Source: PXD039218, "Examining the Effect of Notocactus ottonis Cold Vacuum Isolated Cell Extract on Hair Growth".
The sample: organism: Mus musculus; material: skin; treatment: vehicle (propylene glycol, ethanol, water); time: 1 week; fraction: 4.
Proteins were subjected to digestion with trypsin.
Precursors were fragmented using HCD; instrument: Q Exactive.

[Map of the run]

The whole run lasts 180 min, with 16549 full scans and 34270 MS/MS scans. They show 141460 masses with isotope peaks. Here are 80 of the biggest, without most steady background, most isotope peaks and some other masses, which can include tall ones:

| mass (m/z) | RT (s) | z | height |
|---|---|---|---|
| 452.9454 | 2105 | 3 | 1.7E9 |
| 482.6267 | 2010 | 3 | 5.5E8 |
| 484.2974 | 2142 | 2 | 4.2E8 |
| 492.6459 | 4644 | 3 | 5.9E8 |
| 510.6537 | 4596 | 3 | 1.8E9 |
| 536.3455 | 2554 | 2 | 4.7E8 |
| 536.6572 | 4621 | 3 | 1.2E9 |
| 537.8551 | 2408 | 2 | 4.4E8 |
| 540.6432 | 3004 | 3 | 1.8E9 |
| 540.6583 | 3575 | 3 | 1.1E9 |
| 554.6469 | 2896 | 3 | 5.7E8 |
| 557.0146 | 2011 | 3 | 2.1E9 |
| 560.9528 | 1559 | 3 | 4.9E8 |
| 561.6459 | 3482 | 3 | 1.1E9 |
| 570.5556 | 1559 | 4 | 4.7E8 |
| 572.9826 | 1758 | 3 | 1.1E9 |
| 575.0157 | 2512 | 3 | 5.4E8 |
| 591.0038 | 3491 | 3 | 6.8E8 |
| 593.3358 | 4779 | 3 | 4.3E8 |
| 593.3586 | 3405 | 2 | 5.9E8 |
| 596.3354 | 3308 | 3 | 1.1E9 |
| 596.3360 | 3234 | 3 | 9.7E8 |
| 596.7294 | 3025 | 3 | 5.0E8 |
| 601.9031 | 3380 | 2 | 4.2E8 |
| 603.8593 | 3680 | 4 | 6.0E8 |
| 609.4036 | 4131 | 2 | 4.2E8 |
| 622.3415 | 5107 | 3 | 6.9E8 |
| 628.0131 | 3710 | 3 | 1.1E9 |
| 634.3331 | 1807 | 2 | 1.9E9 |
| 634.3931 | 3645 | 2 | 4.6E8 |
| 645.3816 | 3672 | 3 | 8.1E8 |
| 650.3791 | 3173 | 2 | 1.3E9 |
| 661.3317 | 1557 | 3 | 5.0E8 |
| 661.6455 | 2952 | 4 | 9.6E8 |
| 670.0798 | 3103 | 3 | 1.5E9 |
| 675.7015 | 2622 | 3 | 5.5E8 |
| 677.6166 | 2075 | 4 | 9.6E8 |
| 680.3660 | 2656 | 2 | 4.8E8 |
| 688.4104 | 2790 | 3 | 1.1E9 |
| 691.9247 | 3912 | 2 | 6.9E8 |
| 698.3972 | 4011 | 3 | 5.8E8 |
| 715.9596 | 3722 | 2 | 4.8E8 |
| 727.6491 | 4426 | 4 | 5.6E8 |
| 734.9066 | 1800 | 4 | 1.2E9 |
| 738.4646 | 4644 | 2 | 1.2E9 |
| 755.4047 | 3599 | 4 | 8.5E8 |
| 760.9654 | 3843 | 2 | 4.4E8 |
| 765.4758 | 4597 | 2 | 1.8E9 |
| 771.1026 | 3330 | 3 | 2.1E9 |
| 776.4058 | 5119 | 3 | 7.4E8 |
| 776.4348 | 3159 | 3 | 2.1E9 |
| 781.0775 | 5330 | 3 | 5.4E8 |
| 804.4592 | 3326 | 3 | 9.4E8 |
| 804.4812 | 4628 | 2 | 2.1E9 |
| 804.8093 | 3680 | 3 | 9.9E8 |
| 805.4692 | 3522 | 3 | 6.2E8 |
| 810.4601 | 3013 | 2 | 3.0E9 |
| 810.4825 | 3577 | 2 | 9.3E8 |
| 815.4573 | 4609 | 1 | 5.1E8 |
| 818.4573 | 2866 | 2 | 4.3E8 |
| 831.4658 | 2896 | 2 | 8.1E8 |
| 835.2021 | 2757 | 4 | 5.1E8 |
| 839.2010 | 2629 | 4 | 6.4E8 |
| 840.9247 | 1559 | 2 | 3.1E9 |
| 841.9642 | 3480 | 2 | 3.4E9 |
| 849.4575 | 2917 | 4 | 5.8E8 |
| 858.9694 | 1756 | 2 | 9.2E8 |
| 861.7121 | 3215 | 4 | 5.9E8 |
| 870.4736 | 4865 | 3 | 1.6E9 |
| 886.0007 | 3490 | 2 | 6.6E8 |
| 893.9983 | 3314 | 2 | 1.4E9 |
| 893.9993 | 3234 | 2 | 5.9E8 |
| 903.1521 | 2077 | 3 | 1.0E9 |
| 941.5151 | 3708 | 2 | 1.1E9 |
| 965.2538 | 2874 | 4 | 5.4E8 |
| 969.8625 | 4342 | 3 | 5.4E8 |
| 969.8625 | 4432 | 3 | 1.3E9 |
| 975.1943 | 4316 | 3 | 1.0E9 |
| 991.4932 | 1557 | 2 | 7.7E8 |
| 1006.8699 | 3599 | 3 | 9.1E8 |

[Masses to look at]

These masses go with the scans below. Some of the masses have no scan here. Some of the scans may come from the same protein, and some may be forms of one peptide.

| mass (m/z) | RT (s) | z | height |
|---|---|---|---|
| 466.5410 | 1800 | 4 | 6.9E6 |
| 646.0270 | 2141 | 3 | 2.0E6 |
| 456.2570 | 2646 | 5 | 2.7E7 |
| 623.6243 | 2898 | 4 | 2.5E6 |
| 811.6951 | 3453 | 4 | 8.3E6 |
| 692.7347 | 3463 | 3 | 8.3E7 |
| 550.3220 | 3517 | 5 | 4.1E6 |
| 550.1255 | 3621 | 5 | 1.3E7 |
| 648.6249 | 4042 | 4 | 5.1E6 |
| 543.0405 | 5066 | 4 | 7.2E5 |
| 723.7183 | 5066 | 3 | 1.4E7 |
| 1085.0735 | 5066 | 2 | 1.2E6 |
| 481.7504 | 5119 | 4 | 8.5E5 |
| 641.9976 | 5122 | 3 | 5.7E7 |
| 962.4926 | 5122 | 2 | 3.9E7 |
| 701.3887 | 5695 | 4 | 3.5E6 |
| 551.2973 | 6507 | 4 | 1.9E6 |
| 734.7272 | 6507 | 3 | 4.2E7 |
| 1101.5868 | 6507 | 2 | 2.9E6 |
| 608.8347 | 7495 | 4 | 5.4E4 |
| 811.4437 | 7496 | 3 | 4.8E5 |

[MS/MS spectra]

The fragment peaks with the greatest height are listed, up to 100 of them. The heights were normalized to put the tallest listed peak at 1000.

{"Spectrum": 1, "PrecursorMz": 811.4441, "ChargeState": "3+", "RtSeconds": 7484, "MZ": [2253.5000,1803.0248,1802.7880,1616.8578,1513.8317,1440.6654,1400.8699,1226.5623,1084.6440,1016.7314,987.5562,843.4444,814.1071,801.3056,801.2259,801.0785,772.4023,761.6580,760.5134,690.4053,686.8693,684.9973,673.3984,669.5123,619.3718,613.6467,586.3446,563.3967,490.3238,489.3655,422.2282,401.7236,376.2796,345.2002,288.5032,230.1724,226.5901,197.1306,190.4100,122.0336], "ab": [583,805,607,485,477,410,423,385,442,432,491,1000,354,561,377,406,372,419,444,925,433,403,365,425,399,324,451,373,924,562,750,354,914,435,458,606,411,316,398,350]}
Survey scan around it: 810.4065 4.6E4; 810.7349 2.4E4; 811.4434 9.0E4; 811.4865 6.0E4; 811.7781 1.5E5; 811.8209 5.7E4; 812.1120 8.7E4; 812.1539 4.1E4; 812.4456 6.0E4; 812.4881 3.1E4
Fragment annotation:
843.4444: b5
690.4053: y5
490.3238: y3
376.2796: y1
230.1724: intact tag
586.3446: b3
345.2002: b1
686.8693: y11-NH3++
619.3718: y4
Top hit: [+229.1629]-N[+0.9840]LQQEISDLTEQIAEGGK[+229.1629]
Reliability: 90%
From: Myosin-1 (Myh1, Q5SX40, Mus musculus) (or a close relative)

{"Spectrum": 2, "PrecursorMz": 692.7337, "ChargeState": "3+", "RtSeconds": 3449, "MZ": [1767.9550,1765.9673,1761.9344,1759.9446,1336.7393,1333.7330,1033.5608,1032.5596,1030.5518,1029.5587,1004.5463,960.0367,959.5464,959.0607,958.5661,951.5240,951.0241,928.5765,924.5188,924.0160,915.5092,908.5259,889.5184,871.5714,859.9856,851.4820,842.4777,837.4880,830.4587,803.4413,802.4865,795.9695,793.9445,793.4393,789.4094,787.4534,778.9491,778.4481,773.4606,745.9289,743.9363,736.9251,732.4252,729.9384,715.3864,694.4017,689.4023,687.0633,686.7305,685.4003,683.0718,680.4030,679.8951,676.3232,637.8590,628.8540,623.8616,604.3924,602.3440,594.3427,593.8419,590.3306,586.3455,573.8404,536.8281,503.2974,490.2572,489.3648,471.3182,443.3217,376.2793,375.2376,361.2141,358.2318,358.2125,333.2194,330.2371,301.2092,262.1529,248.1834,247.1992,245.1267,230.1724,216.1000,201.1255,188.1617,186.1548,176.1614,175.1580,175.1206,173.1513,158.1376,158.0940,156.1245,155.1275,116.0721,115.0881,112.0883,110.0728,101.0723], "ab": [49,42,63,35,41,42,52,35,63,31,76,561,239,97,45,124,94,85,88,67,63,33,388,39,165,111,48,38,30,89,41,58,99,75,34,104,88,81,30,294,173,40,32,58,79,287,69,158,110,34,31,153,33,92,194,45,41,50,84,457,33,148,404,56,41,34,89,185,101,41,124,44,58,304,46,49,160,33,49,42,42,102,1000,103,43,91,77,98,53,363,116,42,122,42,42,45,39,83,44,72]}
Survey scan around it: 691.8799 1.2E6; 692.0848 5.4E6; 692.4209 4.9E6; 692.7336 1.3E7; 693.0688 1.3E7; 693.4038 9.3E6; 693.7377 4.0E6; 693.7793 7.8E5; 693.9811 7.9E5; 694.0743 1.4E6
Fragment annotation:
230.1724: intact tag
594.3427: b6++
586.3455: b3
889.5184: y8
175.1206: y1
358.2318: b1
745.9289: y11++
694.4017: b8++
637.8590: b7++
743.9363: b9++
859.9856: y13++
330.2371: a1
687.0633: p-NH3+++
590.3306: y5
158.0940: y1-NH3
851.4820: b11++
686.7305: p-H2O+++
787.4534: b10++
216.1000: internal SQ
245.1267: y2-NH3
471.3182: b2
803.4413: y12++
778.9491: b10-H2O++ isotope
602.3440: internal DEK[+229.1629]
112.0883: R-NH3 immonium
778.4481: b10-H2O++
715.3864: b4
1004.5463: y9
101.0723: Q immonium
689.4023: y6
262.1529: y2
842.4777: b11-H2O++
358.2125: y3-NH3
628.8540: b7-H2O++
375.2376: y3
201.1255: internal SL
802.4865: y7
536.8281: b5++
443.3217: a2
736.9251: y11-H2O++
503.2974: y4
685.4003: b8-H2O++
Top hit: [+229.1629]-QLDEK[+229.1629]DSLVSQLSR
Reliability: 99%
From: Myosin-1 (Myh1, Q5SX40, Mus musculus)
Another precursor seems to contribute: [+229.1629]-MEGELK[+229.1629]GPGIDIK[+229.1629] (3+), giving y1 376.2793, y2 489.3648, b2 490.2572, y3 604.3924, b4 676.3232, b5 789.4094, y7 928.5765

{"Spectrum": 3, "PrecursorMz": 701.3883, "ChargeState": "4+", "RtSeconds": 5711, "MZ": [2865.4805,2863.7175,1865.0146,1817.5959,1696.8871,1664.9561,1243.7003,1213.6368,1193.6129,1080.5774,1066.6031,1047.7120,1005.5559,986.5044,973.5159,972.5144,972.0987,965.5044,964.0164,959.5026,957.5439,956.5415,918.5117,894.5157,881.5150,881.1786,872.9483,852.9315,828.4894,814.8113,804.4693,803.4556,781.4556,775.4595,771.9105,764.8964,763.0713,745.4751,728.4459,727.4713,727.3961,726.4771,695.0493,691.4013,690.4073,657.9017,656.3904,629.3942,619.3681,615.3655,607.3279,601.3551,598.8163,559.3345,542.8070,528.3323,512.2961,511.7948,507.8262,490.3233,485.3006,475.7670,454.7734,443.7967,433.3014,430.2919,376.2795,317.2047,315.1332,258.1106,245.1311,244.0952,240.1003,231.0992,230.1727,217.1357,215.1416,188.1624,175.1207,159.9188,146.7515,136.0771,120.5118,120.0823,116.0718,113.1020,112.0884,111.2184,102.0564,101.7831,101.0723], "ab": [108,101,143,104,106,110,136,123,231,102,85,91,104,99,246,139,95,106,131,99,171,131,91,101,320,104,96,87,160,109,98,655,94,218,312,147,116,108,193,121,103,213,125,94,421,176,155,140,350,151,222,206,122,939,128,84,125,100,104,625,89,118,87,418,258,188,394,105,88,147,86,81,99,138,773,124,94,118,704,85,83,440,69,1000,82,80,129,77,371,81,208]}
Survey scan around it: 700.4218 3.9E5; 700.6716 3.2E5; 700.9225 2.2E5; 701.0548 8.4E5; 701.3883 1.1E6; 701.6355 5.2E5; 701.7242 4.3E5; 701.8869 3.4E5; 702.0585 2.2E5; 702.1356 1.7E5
Relative to scan 1, this peptide measures about 370.21 Da heavier. The peaks in common include scan 1's y1, y3, y4 and y5. Shifted by that mass: that scan's b3 to 956.5415 (b6 here).
Fragment annotation:
230.1727: intact tag
490.3233: y3
690.4073: y5
376.2795: y1
102.0564: a1
619.3681: y4
433.3014: y2
607.3279: b8++
101.0723: Q immonium
601.3551: b3
828.4894: b5
258.1106: internal AEG
764.8964: b11++
956.5415: b6
542.8070: b7++
598.8163: b8-NH3++
240.1003: internal AEG-H2O
315.1332: internal AEGG
1066.6031: b7-H2O
244.0952: b2
Top hit: ENK[+229.1629]NLQQEISDLTEQIAEGGK[+229.1629]
Reliability: 90%
From: Myosin-1 (Myh1, Q5SX40, Mus musculus) (or a close relative)

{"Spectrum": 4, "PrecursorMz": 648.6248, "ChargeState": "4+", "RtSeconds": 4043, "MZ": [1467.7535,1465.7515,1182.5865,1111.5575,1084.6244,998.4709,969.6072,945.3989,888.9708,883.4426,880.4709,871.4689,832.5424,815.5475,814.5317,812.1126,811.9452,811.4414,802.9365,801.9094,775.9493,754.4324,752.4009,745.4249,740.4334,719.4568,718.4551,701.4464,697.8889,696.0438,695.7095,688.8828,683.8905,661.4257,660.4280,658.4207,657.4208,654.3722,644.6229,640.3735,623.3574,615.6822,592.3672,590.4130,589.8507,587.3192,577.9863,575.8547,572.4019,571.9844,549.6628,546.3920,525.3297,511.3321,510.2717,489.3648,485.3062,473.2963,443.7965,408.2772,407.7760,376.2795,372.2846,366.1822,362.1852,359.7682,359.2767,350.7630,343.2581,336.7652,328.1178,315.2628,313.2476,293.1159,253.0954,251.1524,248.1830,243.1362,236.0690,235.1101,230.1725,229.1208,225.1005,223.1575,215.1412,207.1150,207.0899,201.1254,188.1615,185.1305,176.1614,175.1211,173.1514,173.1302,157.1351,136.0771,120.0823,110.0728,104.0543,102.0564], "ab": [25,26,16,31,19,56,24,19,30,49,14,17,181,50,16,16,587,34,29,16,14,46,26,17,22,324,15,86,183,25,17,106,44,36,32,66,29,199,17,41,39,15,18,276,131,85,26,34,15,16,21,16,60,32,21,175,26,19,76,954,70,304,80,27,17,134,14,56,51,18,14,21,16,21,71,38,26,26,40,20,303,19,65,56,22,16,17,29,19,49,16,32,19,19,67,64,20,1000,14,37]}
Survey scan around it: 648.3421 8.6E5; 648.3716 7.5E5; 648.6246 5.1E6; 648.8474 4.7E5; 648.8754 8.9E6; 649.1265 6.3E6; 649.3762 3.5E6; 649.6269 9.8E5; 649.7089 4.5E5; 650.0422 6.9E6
Fragment annotation:
110.0728: H immonium
408.2772: b3++
811.9452: b10++
719.4568: y4
376.2795: y1
230.1725: intact tag
590.4130: y3
654.3722: b7++
697.8889: b8++
832.5424: y5
489.3648: y2
589.8507: b6++
688.8828: b8-H2O++
701.4464: y4-H2O
587.3192: b11+++
443.7965: b4++
253.0954: internal DH
225.1005: internal DH-CO
136.0771: Y immonium
525.3297: b5++
223.1575: internal HL-CO
350.7630: b2++
343.2581: b1
815.5475: b3
754.4324: b9++
251.1524: internal HL
102.0564: E immonium
888.9708: y13++
201.1254: internal SL
802.9365: b10-H2O++
366.1822: internal LDH
485.3062: y6++
243.1362: internal LE
969.6072: y6
215.1412: internal TL
293.1159: internal YE
315.2628: a1
235.1101: internal AY
229.1208: internal LD
1084.6244: y7
173.1302: internal SL-CO
473.2963: internal K[+229.1629]N[+0.9840]
871.4689: b11-H2O++
745.4249: b9-H2O++
207.1150: internal AY-CO
814.5317: y5-H2O
572.4019: y3-H2O
880.4709: b11++
Top hit: [+229.1629]-IK[+229.1629]N[+0.9840]AYEESLDHLETLK[+229.1629]
Reliability: 99%
From: Myosin-1 (Myh1, Q5SX40, Mus musculus)

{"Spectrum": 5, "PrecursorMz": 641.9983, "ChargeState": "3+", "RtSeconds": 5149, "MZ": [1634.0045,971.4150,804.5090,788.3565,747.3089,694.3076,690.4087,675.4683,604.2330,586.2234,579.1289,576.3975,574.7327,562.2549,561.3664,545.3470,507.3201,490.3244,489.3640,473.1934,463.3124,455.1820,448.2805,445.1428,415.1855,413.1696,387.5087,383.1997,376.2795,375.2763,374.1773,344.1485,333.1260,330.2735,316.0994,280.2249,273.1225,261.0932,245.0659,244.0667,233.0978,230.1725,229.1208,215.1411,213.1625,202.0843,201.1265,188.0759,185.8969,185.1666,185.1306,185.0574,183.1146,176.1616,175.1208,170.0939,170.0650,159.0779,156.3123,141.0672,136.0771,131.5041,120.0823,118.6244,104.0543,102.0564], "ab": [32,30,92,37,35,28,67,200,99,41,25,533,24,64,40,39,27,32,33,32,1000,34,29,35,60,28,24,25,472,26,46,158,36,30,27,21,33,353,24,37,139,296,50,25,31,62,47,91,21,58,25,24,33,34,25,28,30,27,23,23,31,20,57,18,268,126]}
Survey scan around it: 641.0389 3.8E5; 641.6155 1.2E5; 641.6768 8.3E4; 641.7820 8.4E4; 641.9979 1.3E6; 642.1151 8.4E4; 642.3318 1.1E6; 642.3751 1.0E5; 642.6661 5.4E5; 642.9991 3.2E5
Fragment annotation:
463.3124: y2
576.3975: y3
376.2795: y1
261.0932: b2
230.1725: intact tag
104.0543: M immonium
675.4683: y4
344.1485: internal IDD
233.0978: a2
102.0564: E immonium
604.2330: b5
804.5090: y5
202.0843: internal SN
415.1855: internal DDLA
185.1666: internal VI-CO
229.1208: internal ID
201.1265: internal IS
374.1773: b3
586.2234: b5-H2O
788.3565: b7
333.1260: internal SNM
183.1146: internal IS-H2O
273.1225: internal ASN
473.1934: internal EIDD
213.1625: internal VI
971.4150: b9-H2O
159.0779: internal AS
185.1306: internal LA
141.0672: internal AS-H2O
Top hit: MEIDDLASNMEVISK[+229.1629]
Reliability: 99%
From: Myosin-1 (Myh1, Q5SX40, Mus musculus)

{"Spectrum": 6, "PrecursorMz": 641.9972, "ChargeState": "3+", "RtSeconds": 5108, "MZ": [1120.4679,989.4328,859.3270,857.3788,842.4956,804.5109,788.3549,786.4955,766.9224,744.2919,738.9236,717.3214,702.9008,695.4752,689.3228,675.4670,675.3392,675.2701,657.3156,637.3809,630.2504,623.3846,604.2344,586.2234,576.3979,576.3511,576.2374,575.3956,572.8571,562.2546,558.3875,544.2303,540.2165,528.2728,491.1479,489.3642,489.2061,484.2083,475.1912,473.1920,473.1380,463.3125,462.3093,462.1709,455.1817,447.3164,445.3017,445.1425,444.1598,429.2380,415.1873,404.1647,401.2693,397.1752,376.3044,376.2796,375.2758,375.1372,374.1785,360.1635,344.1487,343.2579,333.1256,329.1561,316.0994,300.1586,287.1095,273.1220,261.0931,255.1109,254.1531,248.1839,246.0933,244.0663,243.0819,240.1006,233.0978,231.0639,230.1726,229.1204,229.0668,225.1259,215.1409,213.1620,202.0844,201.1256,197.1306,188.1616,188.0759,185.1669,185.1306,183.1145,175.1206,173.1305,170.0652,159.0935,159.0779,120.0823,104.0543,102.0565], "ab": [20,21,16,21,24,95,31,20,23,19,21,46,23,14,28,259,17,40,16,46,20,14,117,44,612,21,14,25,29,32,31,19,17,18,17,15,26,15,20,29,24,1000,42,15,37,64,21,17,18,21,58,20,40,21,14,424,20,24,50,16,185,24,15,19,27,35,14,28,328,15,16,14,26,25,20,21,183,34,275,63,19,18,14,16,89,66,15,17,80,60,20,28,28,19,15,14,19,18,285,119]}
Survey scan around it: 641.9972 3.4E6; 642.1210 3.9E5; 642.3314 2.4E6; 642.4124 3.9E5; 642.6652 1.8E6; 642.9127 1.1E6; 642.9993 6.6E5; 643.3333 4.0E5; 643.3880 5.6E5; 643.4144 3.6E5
Same precursor as scan 5. Shared peaks include that scan's b3, b5, b7, y1, y2, y3, y4 and y5.
Fragment annotation:
463.3125: y2
576.3979: y3
376.2796: y1
261.0931: b2
104.0543: M immonium
230.1726: intact tag
675.4670: y4
344.1487: internal IDD
233.0978: a2
102.0565: E immonium
604.2344: b5
804.5109: y5
202.0844: internal SN
201.1256: internal IS
229.1204: internal ID
185.1669: internal VI-CO
415.1873: internal DDLA
374.1785: b3
717.3214: b6
586.2234: b5-H2O
300.1586: internal DLA
231.0639: internal DD
558.3875: y3-H2O
788.3549: b7
473.1920: internal EIDD
183.1145: internal IS-H2O
273.1220: internal ASN
689.3228: a6
489.2061: b4
246.0933: internal NM
375.1372: internal NME
429.2380: internal EVIS
445.3017: y2-H2O
857.3788: b8-H2O
989.4328: b9
243.0819: b2-H2O
404.1647: internal ASNM
185.1306: internal LA
1120.4679: b10
786.4955: y5-H2O
159.0779: internal AS
173.1305: internal IS-CO
360.1635: internal MEV
213.1620: internal VI
333.1256: internal SNM
462.1709: internal SNME
255.1109: internal ASN-H2O
576.2374: a5
Top hit: MEIDDLASNMEVISK[+229.1629]
Reliability: 99%
From: Myosin-1 (Myh1, Q5SX40, Mus musculus)

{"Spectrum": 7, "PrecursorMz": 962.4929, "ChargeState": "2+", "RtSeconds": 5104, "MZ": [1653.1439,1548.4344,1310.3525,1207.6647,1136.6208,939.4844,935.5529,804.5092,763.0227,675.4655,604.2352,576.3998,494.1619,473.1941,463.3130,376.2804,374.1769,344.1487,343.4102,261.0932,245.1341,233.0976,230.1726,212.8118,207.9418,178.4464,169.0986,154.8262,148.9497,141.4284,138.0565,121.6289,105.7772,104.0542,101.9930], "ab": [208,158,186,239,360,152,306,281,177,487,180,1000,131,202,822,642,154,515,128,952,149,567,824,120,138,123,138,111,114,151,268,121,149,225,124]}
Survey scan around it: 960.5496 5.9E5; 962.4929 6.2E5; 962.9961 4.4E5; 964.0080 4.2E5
The same neutral mass as scan 6, in a different charge state and at about the same time. Shared peaks include scan 6's b2, b3, b5, y1, y2, y3, y4 and y5.
Fragment annotation:
576.3998: y3
261.0932: b2
230.1726: intact tag
463.3130: y2
376.2804: y1
233.0976: a2
344.1487: internal IDD
675.4655: y4
1136.6208: y8
935.5529: y6
804.5092: y5
1207.6647: y9
104.0542: M immonium
473.1941: internal EIDD
604.2352: b5
374.1769: b3
Top hit: MEIDDLASNMEVISK[+229.1629]
Reliability: 99%
From: Myosin-1 (Myh1, Q5SX40, Mus musculus)

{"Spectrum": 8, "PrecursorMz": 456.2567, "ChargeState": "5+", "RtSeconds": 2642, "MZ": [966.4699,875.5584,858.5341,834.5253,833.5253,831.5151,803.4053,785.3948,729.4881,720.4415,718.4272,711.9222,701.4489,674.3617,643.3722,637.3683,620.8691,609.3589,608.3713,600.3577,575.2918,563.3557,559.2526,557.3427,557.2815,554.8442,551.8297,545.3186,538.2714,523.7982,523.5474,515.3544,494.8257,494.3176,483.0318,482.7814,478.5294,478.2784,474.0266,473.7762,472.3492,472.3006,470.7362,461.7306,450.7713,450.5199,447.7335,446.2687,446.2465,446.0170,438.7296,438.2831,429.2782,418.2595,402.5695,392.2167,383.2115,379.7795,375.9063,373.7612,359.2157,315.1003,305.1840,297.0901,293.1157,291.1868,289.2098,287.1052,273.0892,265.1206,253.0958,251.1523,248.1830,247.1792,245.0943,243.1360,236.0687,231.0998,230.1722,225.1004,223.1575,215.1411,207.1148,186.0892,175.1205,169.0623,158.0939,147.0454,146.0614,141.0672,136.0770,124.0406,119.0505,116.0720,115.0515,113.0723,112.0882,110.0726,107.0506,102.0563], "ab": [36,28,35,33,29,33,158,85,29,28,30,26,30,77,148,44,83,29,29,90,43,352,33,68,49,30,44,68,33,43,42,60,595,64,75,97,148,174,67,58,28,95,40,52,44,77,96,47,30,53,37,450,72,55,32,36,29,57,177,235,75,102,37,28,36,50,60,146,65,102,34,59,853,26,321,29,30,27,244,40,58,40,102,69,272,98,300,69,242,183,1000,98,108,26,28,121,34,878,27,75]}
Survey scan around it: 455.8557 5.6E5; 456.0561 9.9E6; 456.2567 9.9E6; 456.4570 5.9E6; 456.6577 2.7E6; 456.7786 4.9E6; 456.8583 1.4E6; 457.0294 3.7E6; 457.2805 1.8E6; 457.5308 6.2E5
Fragment annotation:
136.0770: Y immonium
110.0726: H immonium
494.8257: y6++
438.2831: y5++
563.3557: y7++
158.0939: y1-NH3
175.1205: y1
230.1722: intact tag
373.7612: y4++
375.9063: y7+++
265.1206: internal YE-CO
620.8691: y8++
102.0563: E immonium
429.2782: y5-H2O++
515.3544: y2-NH3
251.1523: internal HL
223.1575: internal HL-CO
225.1004: internal DH-CO
215.1411: internal TL
293.1157: internal YE
858.5341: y5-NH3
253.0958: internal DH
112.0882: R-NH3 immonium
554.8442: y7-NH3++
701.4489: internal ETLK[+229.1629]
729.4881: y4-NH3
243.1360: internal LE
875.5584: y5
231.0998: internal ET
711.9222: y10-H2O++
Top hit: [+229.1629]-NAYEESLDHLETLK[+229.1629]R at M+1
Reliability: 60%
Lower-ranked matches: other - 40%
From: Myosin-1 (Myh1, Q5SX40, Mus musculus), if the peptide is right

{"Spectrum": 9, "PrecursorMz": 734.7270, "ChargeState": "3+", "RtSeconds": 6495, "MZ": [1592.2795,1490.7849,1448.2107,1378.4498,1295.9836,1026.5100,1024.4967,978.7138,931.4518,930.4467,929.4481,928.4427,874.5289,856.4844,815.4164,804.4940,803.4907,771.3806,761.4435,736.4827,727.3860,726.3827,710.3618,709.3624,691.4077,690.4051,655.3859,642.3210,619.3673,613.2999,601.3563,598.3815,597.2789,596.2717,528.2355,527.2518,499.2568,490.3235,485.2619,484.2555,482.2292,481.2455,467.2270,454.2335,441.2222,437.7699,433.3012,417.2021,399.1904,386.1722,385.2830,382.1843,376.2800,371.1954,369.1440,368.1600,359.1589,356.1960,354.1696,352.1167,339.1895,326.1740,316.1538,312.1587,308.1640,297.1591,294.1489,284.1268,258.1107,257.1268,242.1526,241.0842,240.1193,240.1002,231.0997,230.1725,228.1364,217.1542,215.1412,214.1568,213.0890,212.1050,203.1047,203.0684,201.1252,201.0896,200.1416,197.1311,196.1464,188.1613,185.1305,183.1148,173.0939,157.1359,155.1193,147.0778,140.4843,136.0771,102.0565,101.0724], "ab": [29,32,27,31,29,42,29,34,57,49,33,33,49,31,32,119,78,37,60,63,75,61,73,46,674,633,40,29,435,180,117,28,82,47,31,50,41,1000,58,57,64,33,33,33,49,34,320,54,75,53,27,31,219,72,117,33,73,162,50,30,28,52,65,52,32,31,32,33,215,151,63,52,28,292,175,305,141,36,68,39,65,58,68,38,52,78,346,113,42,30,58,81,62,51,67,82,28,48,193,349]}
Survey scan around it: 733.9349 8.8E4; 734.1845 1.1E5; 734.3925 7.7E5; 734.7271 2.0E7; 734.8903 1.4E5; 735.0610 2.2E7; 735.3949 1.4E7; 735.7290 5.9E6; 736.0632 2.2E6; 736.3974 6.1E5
Compared with scan 1, this peptide measures about 230.15 Da lighter. Shared peaks include that scan's y1, y3, y4 and y5. Moved by the same mass: that scan's b3 to 356.1960, b5 to 613.2999.
Fragment annotation:
490.3235: y3
690.4051: y5
619.3673: y4
101.0724: Q immonium
200.1416: a2
433.3012: y2
230.1725: intact tag
240.1002: internal AEG-H2O
376.2800: y1
258.1107: internal AEG
102.0565: E immonium
613.2999: b5
356.1960: b3
228.1364: b2
601.3563: y4-H2O
803.4907: y6
359.1589: internal TEQ
371.1954: internal QEI
316.1538: internal ISD
726.3827: b6
484.2555: b4
417.2021: internal SDLT
386.1722: internal QQE
596.2717: b5-NH3
709.3624: b6-NH3
499.2568: internal LQQE
217.1542: y2++
467.2270: b4-NH3
368.1600: internal QQE-H2O
929.4481: b8 isotope
928.4427: b8
1024.4967: b9-NH3
Top hit: NLQQEISDLTEQIAEGGK[+229.1629]
Reliability: 99%
From: Myosin-1 (Myh1, Q5SX40, Mus musculus) (or a close relative)

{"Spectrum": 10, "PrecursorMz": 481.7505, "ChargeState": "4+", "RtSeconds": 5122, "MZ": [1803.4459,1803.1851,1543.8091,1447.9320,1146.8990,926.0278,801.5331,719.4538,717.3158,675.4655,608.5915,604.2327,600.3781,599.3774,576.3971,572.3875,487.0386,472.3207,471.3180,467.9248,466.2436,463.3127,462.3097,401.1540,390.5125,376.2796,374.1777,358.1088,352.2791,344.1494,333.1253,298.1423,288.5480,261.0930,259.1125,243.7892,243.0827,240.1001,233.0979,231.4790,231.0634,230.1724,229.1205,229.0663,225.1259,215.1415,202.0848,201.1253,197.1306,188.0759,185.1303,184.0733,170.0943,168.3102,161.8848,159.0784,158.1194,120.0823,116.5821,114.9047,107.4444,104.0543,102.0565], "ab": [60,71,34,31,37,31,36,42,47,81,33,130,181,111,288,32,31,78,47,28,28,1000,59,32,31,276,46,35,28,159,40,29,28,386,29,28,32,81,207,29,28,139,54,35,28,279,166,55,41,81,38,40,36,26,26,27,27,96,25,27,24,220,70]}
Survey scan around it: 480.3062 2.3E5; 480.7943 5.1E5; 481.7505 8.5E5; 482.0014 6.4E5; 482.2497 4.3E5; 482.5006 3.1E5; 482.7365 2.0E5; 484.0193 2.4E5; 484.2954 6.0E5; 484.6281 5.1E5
The same neutral mass as scan 5, at another charge and at about the same time. Shared peaks include that scan's b2, b3, b5, y1, y2, y3 and y4.
Fragment annotation:
463.3127: y2
261.0930: b2
576.3971: y3
376.2796: y1
104.0543: M immonium
233.0979: a2
202.0848: internal SN
344.1494: internal IDD
230.1724: intact tag
604.2327: b5
675.4655: y4
102.0565: E immonium
201.1253: internal IS
229.1205: internal ID
717.3158: b6
374.1777: b3
333.1253: internal SNM
184.0733: internal SN-H2O
185.1303: internal LA
243.0827: b2-H2O
231.0634: internal DD
159.0784: internal AS
Top hit: MEIDDLASNMEVISK[+229.1629]
Reliability: 99%
From: Myosin-1 (Myh1, Q5SX40, Mus musculus)

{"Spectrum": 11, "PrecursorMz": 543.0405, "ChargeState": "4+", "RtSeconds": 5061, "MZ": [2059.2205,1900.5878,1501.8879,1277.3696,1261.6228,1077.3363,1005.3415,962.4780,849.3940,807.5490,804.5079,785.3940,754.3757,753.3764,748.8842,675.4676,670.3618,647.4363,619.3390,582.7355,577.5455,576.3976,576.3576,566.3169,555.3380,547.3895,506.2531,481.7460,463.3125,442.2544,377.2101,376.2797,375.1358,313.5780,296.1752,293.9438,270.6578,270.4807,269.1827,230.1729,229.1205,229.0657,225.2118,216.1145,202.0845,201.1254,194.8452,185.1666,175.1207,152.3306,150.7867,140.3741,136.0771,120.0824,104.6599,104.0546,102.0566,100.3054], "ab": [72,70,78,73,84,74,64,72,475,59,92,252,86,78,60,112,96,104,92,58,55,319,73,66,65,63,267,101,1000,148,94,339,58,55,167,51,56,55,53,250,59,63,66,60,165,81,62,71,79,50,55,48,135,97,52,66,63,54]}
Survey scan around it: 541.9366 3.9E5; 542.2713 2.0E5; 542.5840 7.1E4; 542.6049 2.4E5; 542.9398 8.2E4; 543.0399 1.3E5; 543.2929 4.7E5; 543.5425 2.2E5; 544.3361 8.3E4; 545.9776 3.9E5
Relative to scan 5, this peptide measures about 245.16 Da heavier. Shared peaks include scan 5's y1, y2, y3, y4 and y5. Shifted by that mass: that scan's b2 to 506.2531, b3 to 619.3390, b5 to 849.3940.
Fragment annotation:
463.3125: y2
849.3940: b5
376.2797: y1
576.3976: y3
506.2531: b2
785.3940: b5-CH4SO
230.1729: intact tag
202.0845: internal SN
442.2544: b2-CH4SO
675.4676: y4
377.2101: b1
804.5079: y5
619.3390: b3
201.1254: internal IS
962.4780: b6
104.0546: M immonium
555.3380: b3-CH4SO
102.0566: E immonium
229.1205: internal ID
375.1358: internal NME
Top hit: [+229.1629]-M[+15.9949]EIDDLASNMEVISK[+229.1629]
Reliability: 99%
From: Myosin-1 (Myh1, Q5SX40, Mus musculus)

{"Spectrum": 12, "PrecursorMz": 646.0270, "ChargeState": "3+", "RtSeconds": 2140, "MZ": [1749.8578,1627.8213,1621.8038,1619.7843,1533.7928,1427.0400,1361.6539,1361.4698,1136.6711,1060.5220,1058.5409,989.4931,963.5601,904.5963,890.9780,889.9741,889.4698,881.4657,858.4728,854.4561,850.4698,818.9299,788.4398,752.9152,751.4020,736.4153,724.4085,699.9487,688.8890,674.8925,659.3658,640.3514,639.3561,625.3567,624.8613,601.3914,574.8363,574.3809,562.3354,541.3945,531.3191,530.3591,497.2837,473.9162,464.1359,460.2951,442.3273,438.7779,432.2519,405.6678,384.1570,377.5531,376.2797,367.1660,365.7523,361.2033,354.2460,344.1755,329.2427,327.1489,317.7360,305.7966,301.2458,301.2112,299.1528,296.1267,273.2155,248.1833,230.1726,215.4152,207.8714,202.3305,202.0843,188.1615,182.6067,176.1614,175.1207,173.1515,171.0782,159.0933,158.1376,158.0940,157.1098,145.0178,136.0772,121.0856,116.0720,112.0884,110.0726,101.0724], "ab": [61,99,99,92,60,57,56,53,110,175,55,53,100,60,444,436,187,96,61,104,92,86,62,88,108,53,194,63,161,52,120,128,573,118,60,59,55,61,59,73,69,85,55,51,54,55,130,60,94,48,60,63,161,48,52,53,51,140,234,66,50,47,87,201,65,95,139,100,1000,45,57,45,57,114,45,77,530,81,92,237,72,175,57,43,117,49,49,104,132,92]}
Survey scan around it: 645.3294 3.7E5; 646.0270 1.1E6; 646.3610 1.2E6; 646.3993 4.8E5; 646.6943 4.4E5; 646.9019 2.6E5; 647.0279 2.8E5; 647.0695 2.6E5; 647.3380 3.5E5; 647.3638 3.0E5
Fragment annotation:
230.1726: intact tag
639.3561: b8++
175.1207: y1
159.0933: W immonium
301.2112: b1
724.4085: b10++
158.0940: y1-NH3
1060.5220: y9
688.8890: b9++
344.1755: y2-NH3
273.2155: a1
640.3514: p-NH3+++
659.3658: y5
112.0884: R-NH3 immonium
432.2519: b2
101.0724: Q immonium
752.9152: y11++
531.3191: b6++
788.4398: b11++
438.7779: b4++
157.1098: y1-H2O
574.8363: b7++
361.2033: y2
989.4931: y8
Top hit: [+229.1629]-AMSK[+229.1629]ANSEVAQWR
Reliability: 99%
From: Myosin-1 (Myh1, Q5SX40, Mus musculus) (or a close relative)
Another precursor seems to contribute: [+229.1629]-VIVC[+57.0215]NTK[+229.1629] (2+), giving y1 376.2797, b2 442.3273, b3 541.3945, y4 751.4020, y5 850.4698, y6 963.5601

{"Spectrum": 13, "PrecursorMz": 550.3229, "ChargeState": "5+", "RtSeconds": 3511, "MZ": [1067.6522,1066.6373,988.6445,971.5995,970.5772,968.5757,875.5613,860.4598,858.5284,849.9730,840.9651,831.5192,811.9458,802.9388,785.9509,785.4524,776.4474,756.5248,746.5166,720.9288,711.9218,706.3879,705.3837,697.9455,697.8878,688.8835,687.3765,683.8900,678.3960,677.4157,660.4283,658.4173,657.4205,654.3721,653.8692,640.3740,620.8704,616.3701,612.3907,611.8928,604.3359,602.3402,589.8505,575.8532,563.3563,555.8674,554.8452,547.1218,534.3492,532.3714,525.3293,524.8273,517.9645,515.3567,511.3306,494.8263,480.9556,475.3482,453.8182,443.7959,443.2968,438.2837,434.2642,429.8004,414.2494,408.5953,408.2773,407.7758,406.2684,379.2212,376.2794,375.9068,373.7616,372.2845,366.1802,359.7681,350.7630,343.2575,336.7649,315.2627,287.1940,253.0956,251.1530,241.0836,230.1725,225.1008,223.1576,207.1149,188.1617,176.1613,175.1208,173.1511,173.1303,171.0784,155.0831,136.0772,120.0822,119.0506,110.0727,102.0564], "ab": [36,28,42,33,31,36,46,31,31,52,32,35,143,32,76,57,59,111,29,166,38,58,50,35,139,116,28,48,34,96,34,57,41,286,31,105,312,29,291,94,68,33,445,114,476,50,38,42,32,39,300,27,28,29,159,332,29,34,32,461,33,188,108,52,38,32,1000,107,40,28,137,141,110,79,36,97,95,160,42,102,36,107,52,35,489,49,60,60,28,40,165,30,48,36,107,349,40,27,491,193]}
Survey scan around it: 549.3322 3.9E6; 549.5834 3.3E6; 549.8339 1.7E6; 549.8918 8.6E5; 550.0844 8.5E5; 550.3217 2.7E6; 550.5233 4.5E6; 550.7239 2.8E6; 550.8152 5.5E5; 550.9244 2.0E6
Compared with scan 4, this peptide measures about 156.11 Da heavier. Shared peaks include scan 4's b2++, b3++, b4++, b5++, b6++, b7++, b8++ and b10++. Moved by the same mass, divided by the ion's charge: scan 4's y3 to 746.5166 (y4 here), y4 to 875.5613 (y5 here), y5 to 988.6445 (y6 here), y6++ to 563.3563 (y7++ here).
Fragment annotation:
408.2773: b3++
110.0727: H immonium
230.1725: intact tag
563.3563: y7++
443.7959: b4++
589.8505: b6++
136.0772: Y immonium
494.8263: y6++
620.8704: y8++
525.3293: b5++
654.3721: b7++
102.0564: E immonium
438.2837: y5++
720.9288: y10++
175.1208: y1
343.2575: b1
811.9458: b10++
375.9068: y7+++
697.8878: b8++
688.8835: b8-H2O++
373.7616: y4++
253.0956: internal DH
315.2627: a1
677.4157: y9++
350.7630: b2++
785.9509: y11++ isotope
223.1576: internal HL-CO
776.4474: y11-H2O++
785.4524: y11++
251.1530: internal HL
849.9730: y12++
225.1008: internal DH-CO
875.5613: y5
988.6445: y6
414.2494: y8+++
554.8452: y7-NH3++
711.9218: y10-H2O++
366.1802: internal LDH
802.9388: b10-H2O++
840.9651: y12-H2O++
858.5284: y5-NH3
515.3567: y2-NH3
480.9556: y10+++
746.5166: y4
Top hit: [+229.1629]-IK[+229.1629]N[+0.9840]AYEESLDHLETLK[+229.1629]R
Reliability: 99%
From: Myosin-1 (Myh1, Q5SX40, Mus musculus)

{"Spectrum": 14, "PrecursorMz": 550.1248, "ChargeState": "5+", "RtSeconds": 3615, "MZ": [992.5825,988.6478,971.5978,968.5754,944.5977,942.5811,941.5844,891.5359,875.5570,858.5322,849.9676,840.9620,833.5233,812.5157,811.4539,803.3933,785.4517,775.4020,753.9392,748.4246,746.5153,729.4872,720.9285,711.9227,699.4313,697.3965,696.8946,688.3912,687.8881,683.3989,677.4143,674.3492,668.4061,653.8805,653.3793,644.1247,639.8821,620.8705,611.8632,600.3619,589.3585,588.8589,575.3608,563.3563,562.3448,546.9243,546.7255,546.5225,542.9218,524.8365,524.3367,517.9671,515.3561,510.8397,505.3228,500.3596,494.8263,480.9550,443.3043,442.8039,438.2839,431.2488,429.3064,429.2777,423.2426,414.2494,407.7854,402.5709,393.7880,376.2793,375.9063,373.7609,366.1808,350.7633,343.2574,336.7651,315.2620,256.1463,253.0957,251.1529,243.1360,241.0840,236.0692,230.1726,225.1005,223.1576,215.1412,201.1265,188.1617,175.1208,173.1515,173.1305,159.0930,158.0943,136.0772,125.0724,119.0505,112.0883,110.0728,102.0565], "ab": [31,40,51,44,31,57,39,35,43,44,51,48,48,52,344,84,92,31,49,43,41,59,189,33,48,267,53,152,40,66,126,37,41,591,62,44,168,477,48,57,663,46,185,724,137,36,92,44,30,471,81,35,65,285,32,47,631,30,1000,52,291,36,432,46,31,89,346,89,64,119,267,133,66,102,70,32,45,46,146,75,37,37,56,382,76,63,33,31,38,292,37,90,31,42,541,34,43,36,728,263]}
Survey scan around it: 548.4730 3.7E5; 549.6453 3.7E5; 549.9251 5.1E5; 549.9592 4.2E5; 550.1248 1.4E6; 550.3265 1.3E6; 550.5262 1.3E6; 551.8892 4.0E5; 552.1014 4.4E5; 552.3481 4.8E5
Against scan 13, the neutral mass is about 0.99 Da lighter. Shared peaks include that scan's y7+++, y8++, y8+++, y9++, y10++, y10+++, y11++ and y12++. Moved by the same mass, divided by the ion's charge: scan 13's b3++ to 407.7854, b4++ to 443.3043, b5++ to 524.8365, b6++ to 589.3585, b7++ to 653.8805.
Fragment annotation:
443.3043: b4++
110.0728: H immonium
563.3563: y7++
589.3585: b6++
494.8263: y6++
653.8805: b7++
136.0772: Y immonium
620.8705: y8++
524.8365: b5++
230.1726: intact tag
407.7854: b3++
811.4539: b10++
175.1208: y1
438.2839: y5++
697.3965: b8++
375.9063: y7+++
102.0565: E immonium
720.9285: y10++
688.3912: b8-H2O++
253.0957: internal DH
373.7609: y4++
677.4143: y9++
350.7633: b2++
785.4517: y11++
546.7255: p-NH3^5
173.1305: internal SL-CO
414.2494: y8+++
225.1005: internal DH-CO
251.1529: internal HL
343.2574: b1
366.1808: internal LDH
515.3561: y2-NH3
223.1576: internal HL-CO
729.4872: y4-NH3
849.9676: y12++
753.9392: b9++
611.8632: y8-H2O++
840.9620: y12-H2O++
429.2777: y5-H2O++
315.2620: a1
546.5225: p-H2O^5
858.5322: y5-NH3
875.5570: y5
158.0943: y1-NH3
746.5153: y4
668.4061: y9-H2O++
988.6478: y6
243.1360: internal LE
112.0883: R-NH3 immonium
546.9243: p-NH3^5 isotope
215.1412: internal TL
711.9227: y10-H2O++
201.1265: internal SL
480.9550: y10+++
Top hit: [+229.1629]-IK[+229.1629]NAYEESLDHLETLK[+229.1629]R
Reliability: 99%
From: Myosin-1 (Myh1, Q5SX40, Mus musculus)

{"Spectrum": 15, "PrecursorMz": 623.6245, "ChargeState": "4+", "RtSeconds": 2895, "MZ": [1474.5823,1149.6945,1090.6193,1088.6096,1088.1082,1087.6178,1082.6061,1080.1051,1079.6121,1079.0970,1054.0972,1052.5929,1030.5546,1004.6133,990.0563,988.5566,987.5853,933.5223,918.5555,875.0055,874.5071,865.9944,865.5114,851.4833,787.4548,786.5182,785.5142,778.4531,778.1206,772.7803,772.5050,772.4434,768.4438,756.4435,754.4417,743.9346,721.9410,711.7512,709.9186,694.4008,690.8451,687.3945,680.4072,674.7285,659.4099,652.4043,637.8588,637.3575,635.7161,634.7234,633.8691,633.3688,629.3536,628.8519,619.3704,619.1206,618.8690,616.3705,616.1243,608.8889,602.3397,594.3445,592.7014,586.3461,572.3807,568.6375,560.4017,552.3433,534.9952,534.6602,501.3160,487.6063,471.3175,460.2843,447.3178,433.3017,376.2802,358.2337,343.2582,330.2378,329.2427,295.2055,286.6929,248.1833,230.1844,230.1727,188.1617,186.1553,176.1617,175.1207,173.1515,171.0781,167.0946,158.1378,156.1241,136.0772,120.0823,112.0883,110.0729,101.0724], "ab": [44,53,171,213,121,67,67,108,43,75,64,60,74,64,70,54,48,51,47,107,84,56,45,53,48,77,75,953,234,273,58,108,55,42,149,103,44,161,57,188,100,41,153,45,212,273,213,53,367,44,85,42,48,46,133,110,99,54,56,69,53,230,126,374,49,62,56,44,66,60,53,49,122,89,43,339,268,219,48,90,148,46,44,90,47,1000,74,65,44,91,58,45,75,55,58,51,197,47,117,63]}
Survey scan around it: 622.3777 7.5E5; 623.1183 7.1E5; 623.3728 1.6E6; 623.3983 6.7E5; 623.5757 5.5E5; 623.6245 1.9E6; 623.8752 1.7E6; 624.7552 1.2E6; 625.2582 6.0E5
Fragment annotation:
230.1727: intact tag
778.4531: b10-H2O++
586.3461: b3
635.7161: y13+++
433.3017: y2
652.4043: y10++
376.2802: y1
594.3445: b6++
358.2337: b1
637.8588: b7++
659.4099: y4-NH3
694.4008: b8++
711.7512: y15+++
619.3704: p-NH3++++ isotope
592.7014: y12+++
471.3175: b2
619.1206: p-NH3++++
743.9346: b9++
618.8690: p-H2O++++
330.2378: a1
608.8889: y9++
1004.6133: y7
101.0724: Q immonium
709.9186: y11++
851.4833: b11++
602.3397: internal DEK[+229.1629]
572.3807: y3-NH3
787.4548: b10++
987.5853: y7-NH3
629.3536: b7-H2O++ isotope
112.0883: R-NH3 immonium
628.8519: b7-H2O++
295.2055: y3++
552.3433: y8++
286.6929: y3-NH3++
Top hit: [+229.1629]-QLDEK[+229.1629]DSLVSQLSRGK[+229.1629] at M+1
Reliability: 99%
From: Myosin-1 (Myh1, Q5SX40, Mus musculus)

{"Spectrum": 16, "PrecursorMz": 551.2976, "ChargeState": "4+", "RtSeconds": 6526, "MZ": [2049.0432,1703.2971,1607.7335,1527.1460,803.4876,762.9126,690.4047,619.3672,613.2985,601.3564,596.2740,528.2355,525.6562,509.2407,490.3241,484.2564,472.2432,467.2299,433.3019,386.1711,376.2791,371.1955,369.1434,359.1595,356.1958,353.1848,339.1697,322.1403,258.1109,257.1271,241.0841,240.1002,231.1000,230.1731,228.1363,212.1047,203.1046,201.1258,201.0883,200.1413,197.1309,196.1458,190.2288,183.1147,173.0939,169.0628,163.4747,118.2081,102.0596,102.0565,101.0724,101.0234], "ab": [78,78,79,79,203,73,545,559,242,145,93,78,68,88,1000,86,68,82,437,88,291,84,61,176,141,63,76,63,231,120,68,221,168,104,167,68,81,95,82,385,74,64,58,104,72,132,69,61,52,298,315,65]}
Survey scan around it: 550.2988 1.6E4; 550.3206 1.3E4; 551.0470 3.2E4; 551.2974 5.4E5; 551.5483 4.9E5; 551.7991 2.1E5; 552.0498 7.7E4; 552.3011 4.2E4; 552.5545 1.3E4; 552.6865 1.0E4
The same neutral mass as scan 9, in a different charge state. Recurring here: scan 9's b4, b5, y1, y2, y3, y4, y5 and y6.
Fragment annotation:
490.3241: y3
619.3672: y4
690.4047: y5
433.3019: y2
200.1413: a2
101.0724: Q immonium
102.0565: E immonium
376.2791: y1
613.2985: b5
258.1109: internal QE
240.1002: internal QE-H2O
803.4876: y6
359.1595: internal TEQ
231.1000: internal TE
228.1363: b2
601.3564: y4-H2O
356.1958: b3
257.1271: internal QQ
230.1731: intact tag
183.1147: internal IS-H2O
201.1258: internal IS
596.2740: b5-NH3
386.1711: internal QQE
484.2564: b4
371.1955: internal QEI
201.0883: internal AE
467.2299: b4-NH3
203.1046: internal TE-CO
339.1697: b3-NH3
173.0939: internal AE-CO
472.2432: internal LTEQ
353.1848: internal QEI-H2O
Top hit: NLQQEISDLTEQIAEGGK[+229.1629]
Reliability: 99%
From: Myosin-1 (Myh1, Q5SX40, Mus musculus) (or a close relative)

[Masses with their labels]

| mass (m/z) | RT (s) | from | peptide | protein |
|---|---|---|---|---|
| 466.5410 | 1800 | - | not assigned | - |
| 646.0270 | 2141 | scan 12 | [+229.1629]-AMSK[+229.1629]ANSEVAQWR | Myh1 (or a close relative) |
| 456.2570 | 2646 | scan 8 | [+229.1629]-NAYEESLDHLETLK[+229.1629]R at M+1 (uncertain) | Myh1, if the peptide is right |
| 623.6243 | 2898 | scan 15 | [+229.1629]-QLDEK[+229.1629]DSLVSQLSRGK[+229.1629] at M+1 | Myh1 |
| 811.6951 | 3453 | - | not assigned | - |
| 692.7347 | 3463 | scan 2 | [+229.1629]-QLDEK[+229.1629]DSLVSQLSR | Myh1 |
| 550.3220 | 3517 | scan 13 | [+229.1629]-IK[+229.1629]N[+0.9840]AYEESLDHLETLK[+229.1629]R | Myh1 |
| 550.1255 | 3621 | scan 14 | [+229.1629]-IK[+229.1629]NAYEESLDHLETLK[+229.1629]R | Myh1 |
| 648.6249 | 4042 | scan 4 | [+229.1629]-IK[+229.1629]N[+0.9840]AYEESLDHLETLK[+229.1629] | Myh1 |
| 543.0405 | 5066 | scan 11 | [+229.1629]-M[+15.9949]EIDDLASNMEVISK[+229.1629] | Myh1 |
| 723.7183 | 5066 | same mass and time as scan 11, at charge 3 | [+229.1629]-M[+15.9949]EIDDLASNMEVISK[+229.1629] | Myh1 |
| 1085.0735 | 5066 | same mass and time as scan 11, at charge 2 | [+229.1629]-M[+15.9949]EIDDLASNMEVISK[+229.1629] | Myh1 |
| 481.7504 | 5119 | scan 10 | MEIDDLASNMEVISK[+229.1629] | Myh1 |
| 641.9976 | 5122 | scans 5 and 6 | MEIDDLASNMEVISK[+229.1629] | Myh1 |
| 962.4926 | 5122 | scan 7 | MEIDDLASNMEVISK[+229.1629] | Myh1 |
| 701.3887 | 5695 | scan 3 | ENK[+229.1629]NLQQEISDLTEQIAEGGK[+229.1629] | Myh1 (or a close relative) |
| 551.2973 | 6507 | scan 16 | NLQQEISDLTEQIAEGGK[+229.1629] | Myh1 (or a close relative) |
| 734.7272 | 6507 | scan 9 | NLQQEISDLTEQIAEGGK[+229.1629] | Myh1 (or a close relative) |
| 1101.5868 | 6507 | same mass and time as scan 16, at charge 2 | NLQQEISDLTEQIAEGGK[+229.1629] | Myh1 (or a close relative) |
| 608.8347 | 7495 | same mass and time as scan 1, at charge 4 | [+229.1629]-N[+0.9840]LQQEISDLTEQIAEGGK[+229.1629] | Myh1 (or a close relative) |
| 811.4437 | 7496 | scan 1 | [+229.1629]-N[+0.9840]LQQEISDLTEQIAEGGK[+229.1629] | Myh1 (or a close relative) |

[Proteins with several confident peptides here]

- Scans 1, 2, 3, 4, 5, 6, 7, 9, 10, 11, 12, 13, 14, 15 and 16: 8 peptides of Myosin-1 (Myh1, Q5SX40, Mus musculus). These scans cover residues 1233-1247, 1297-1312, 1367-1379 and 1491-1528 of its 1942 residues. 3 of the peptides could also come from a close relative. Scan 8 may belong here too.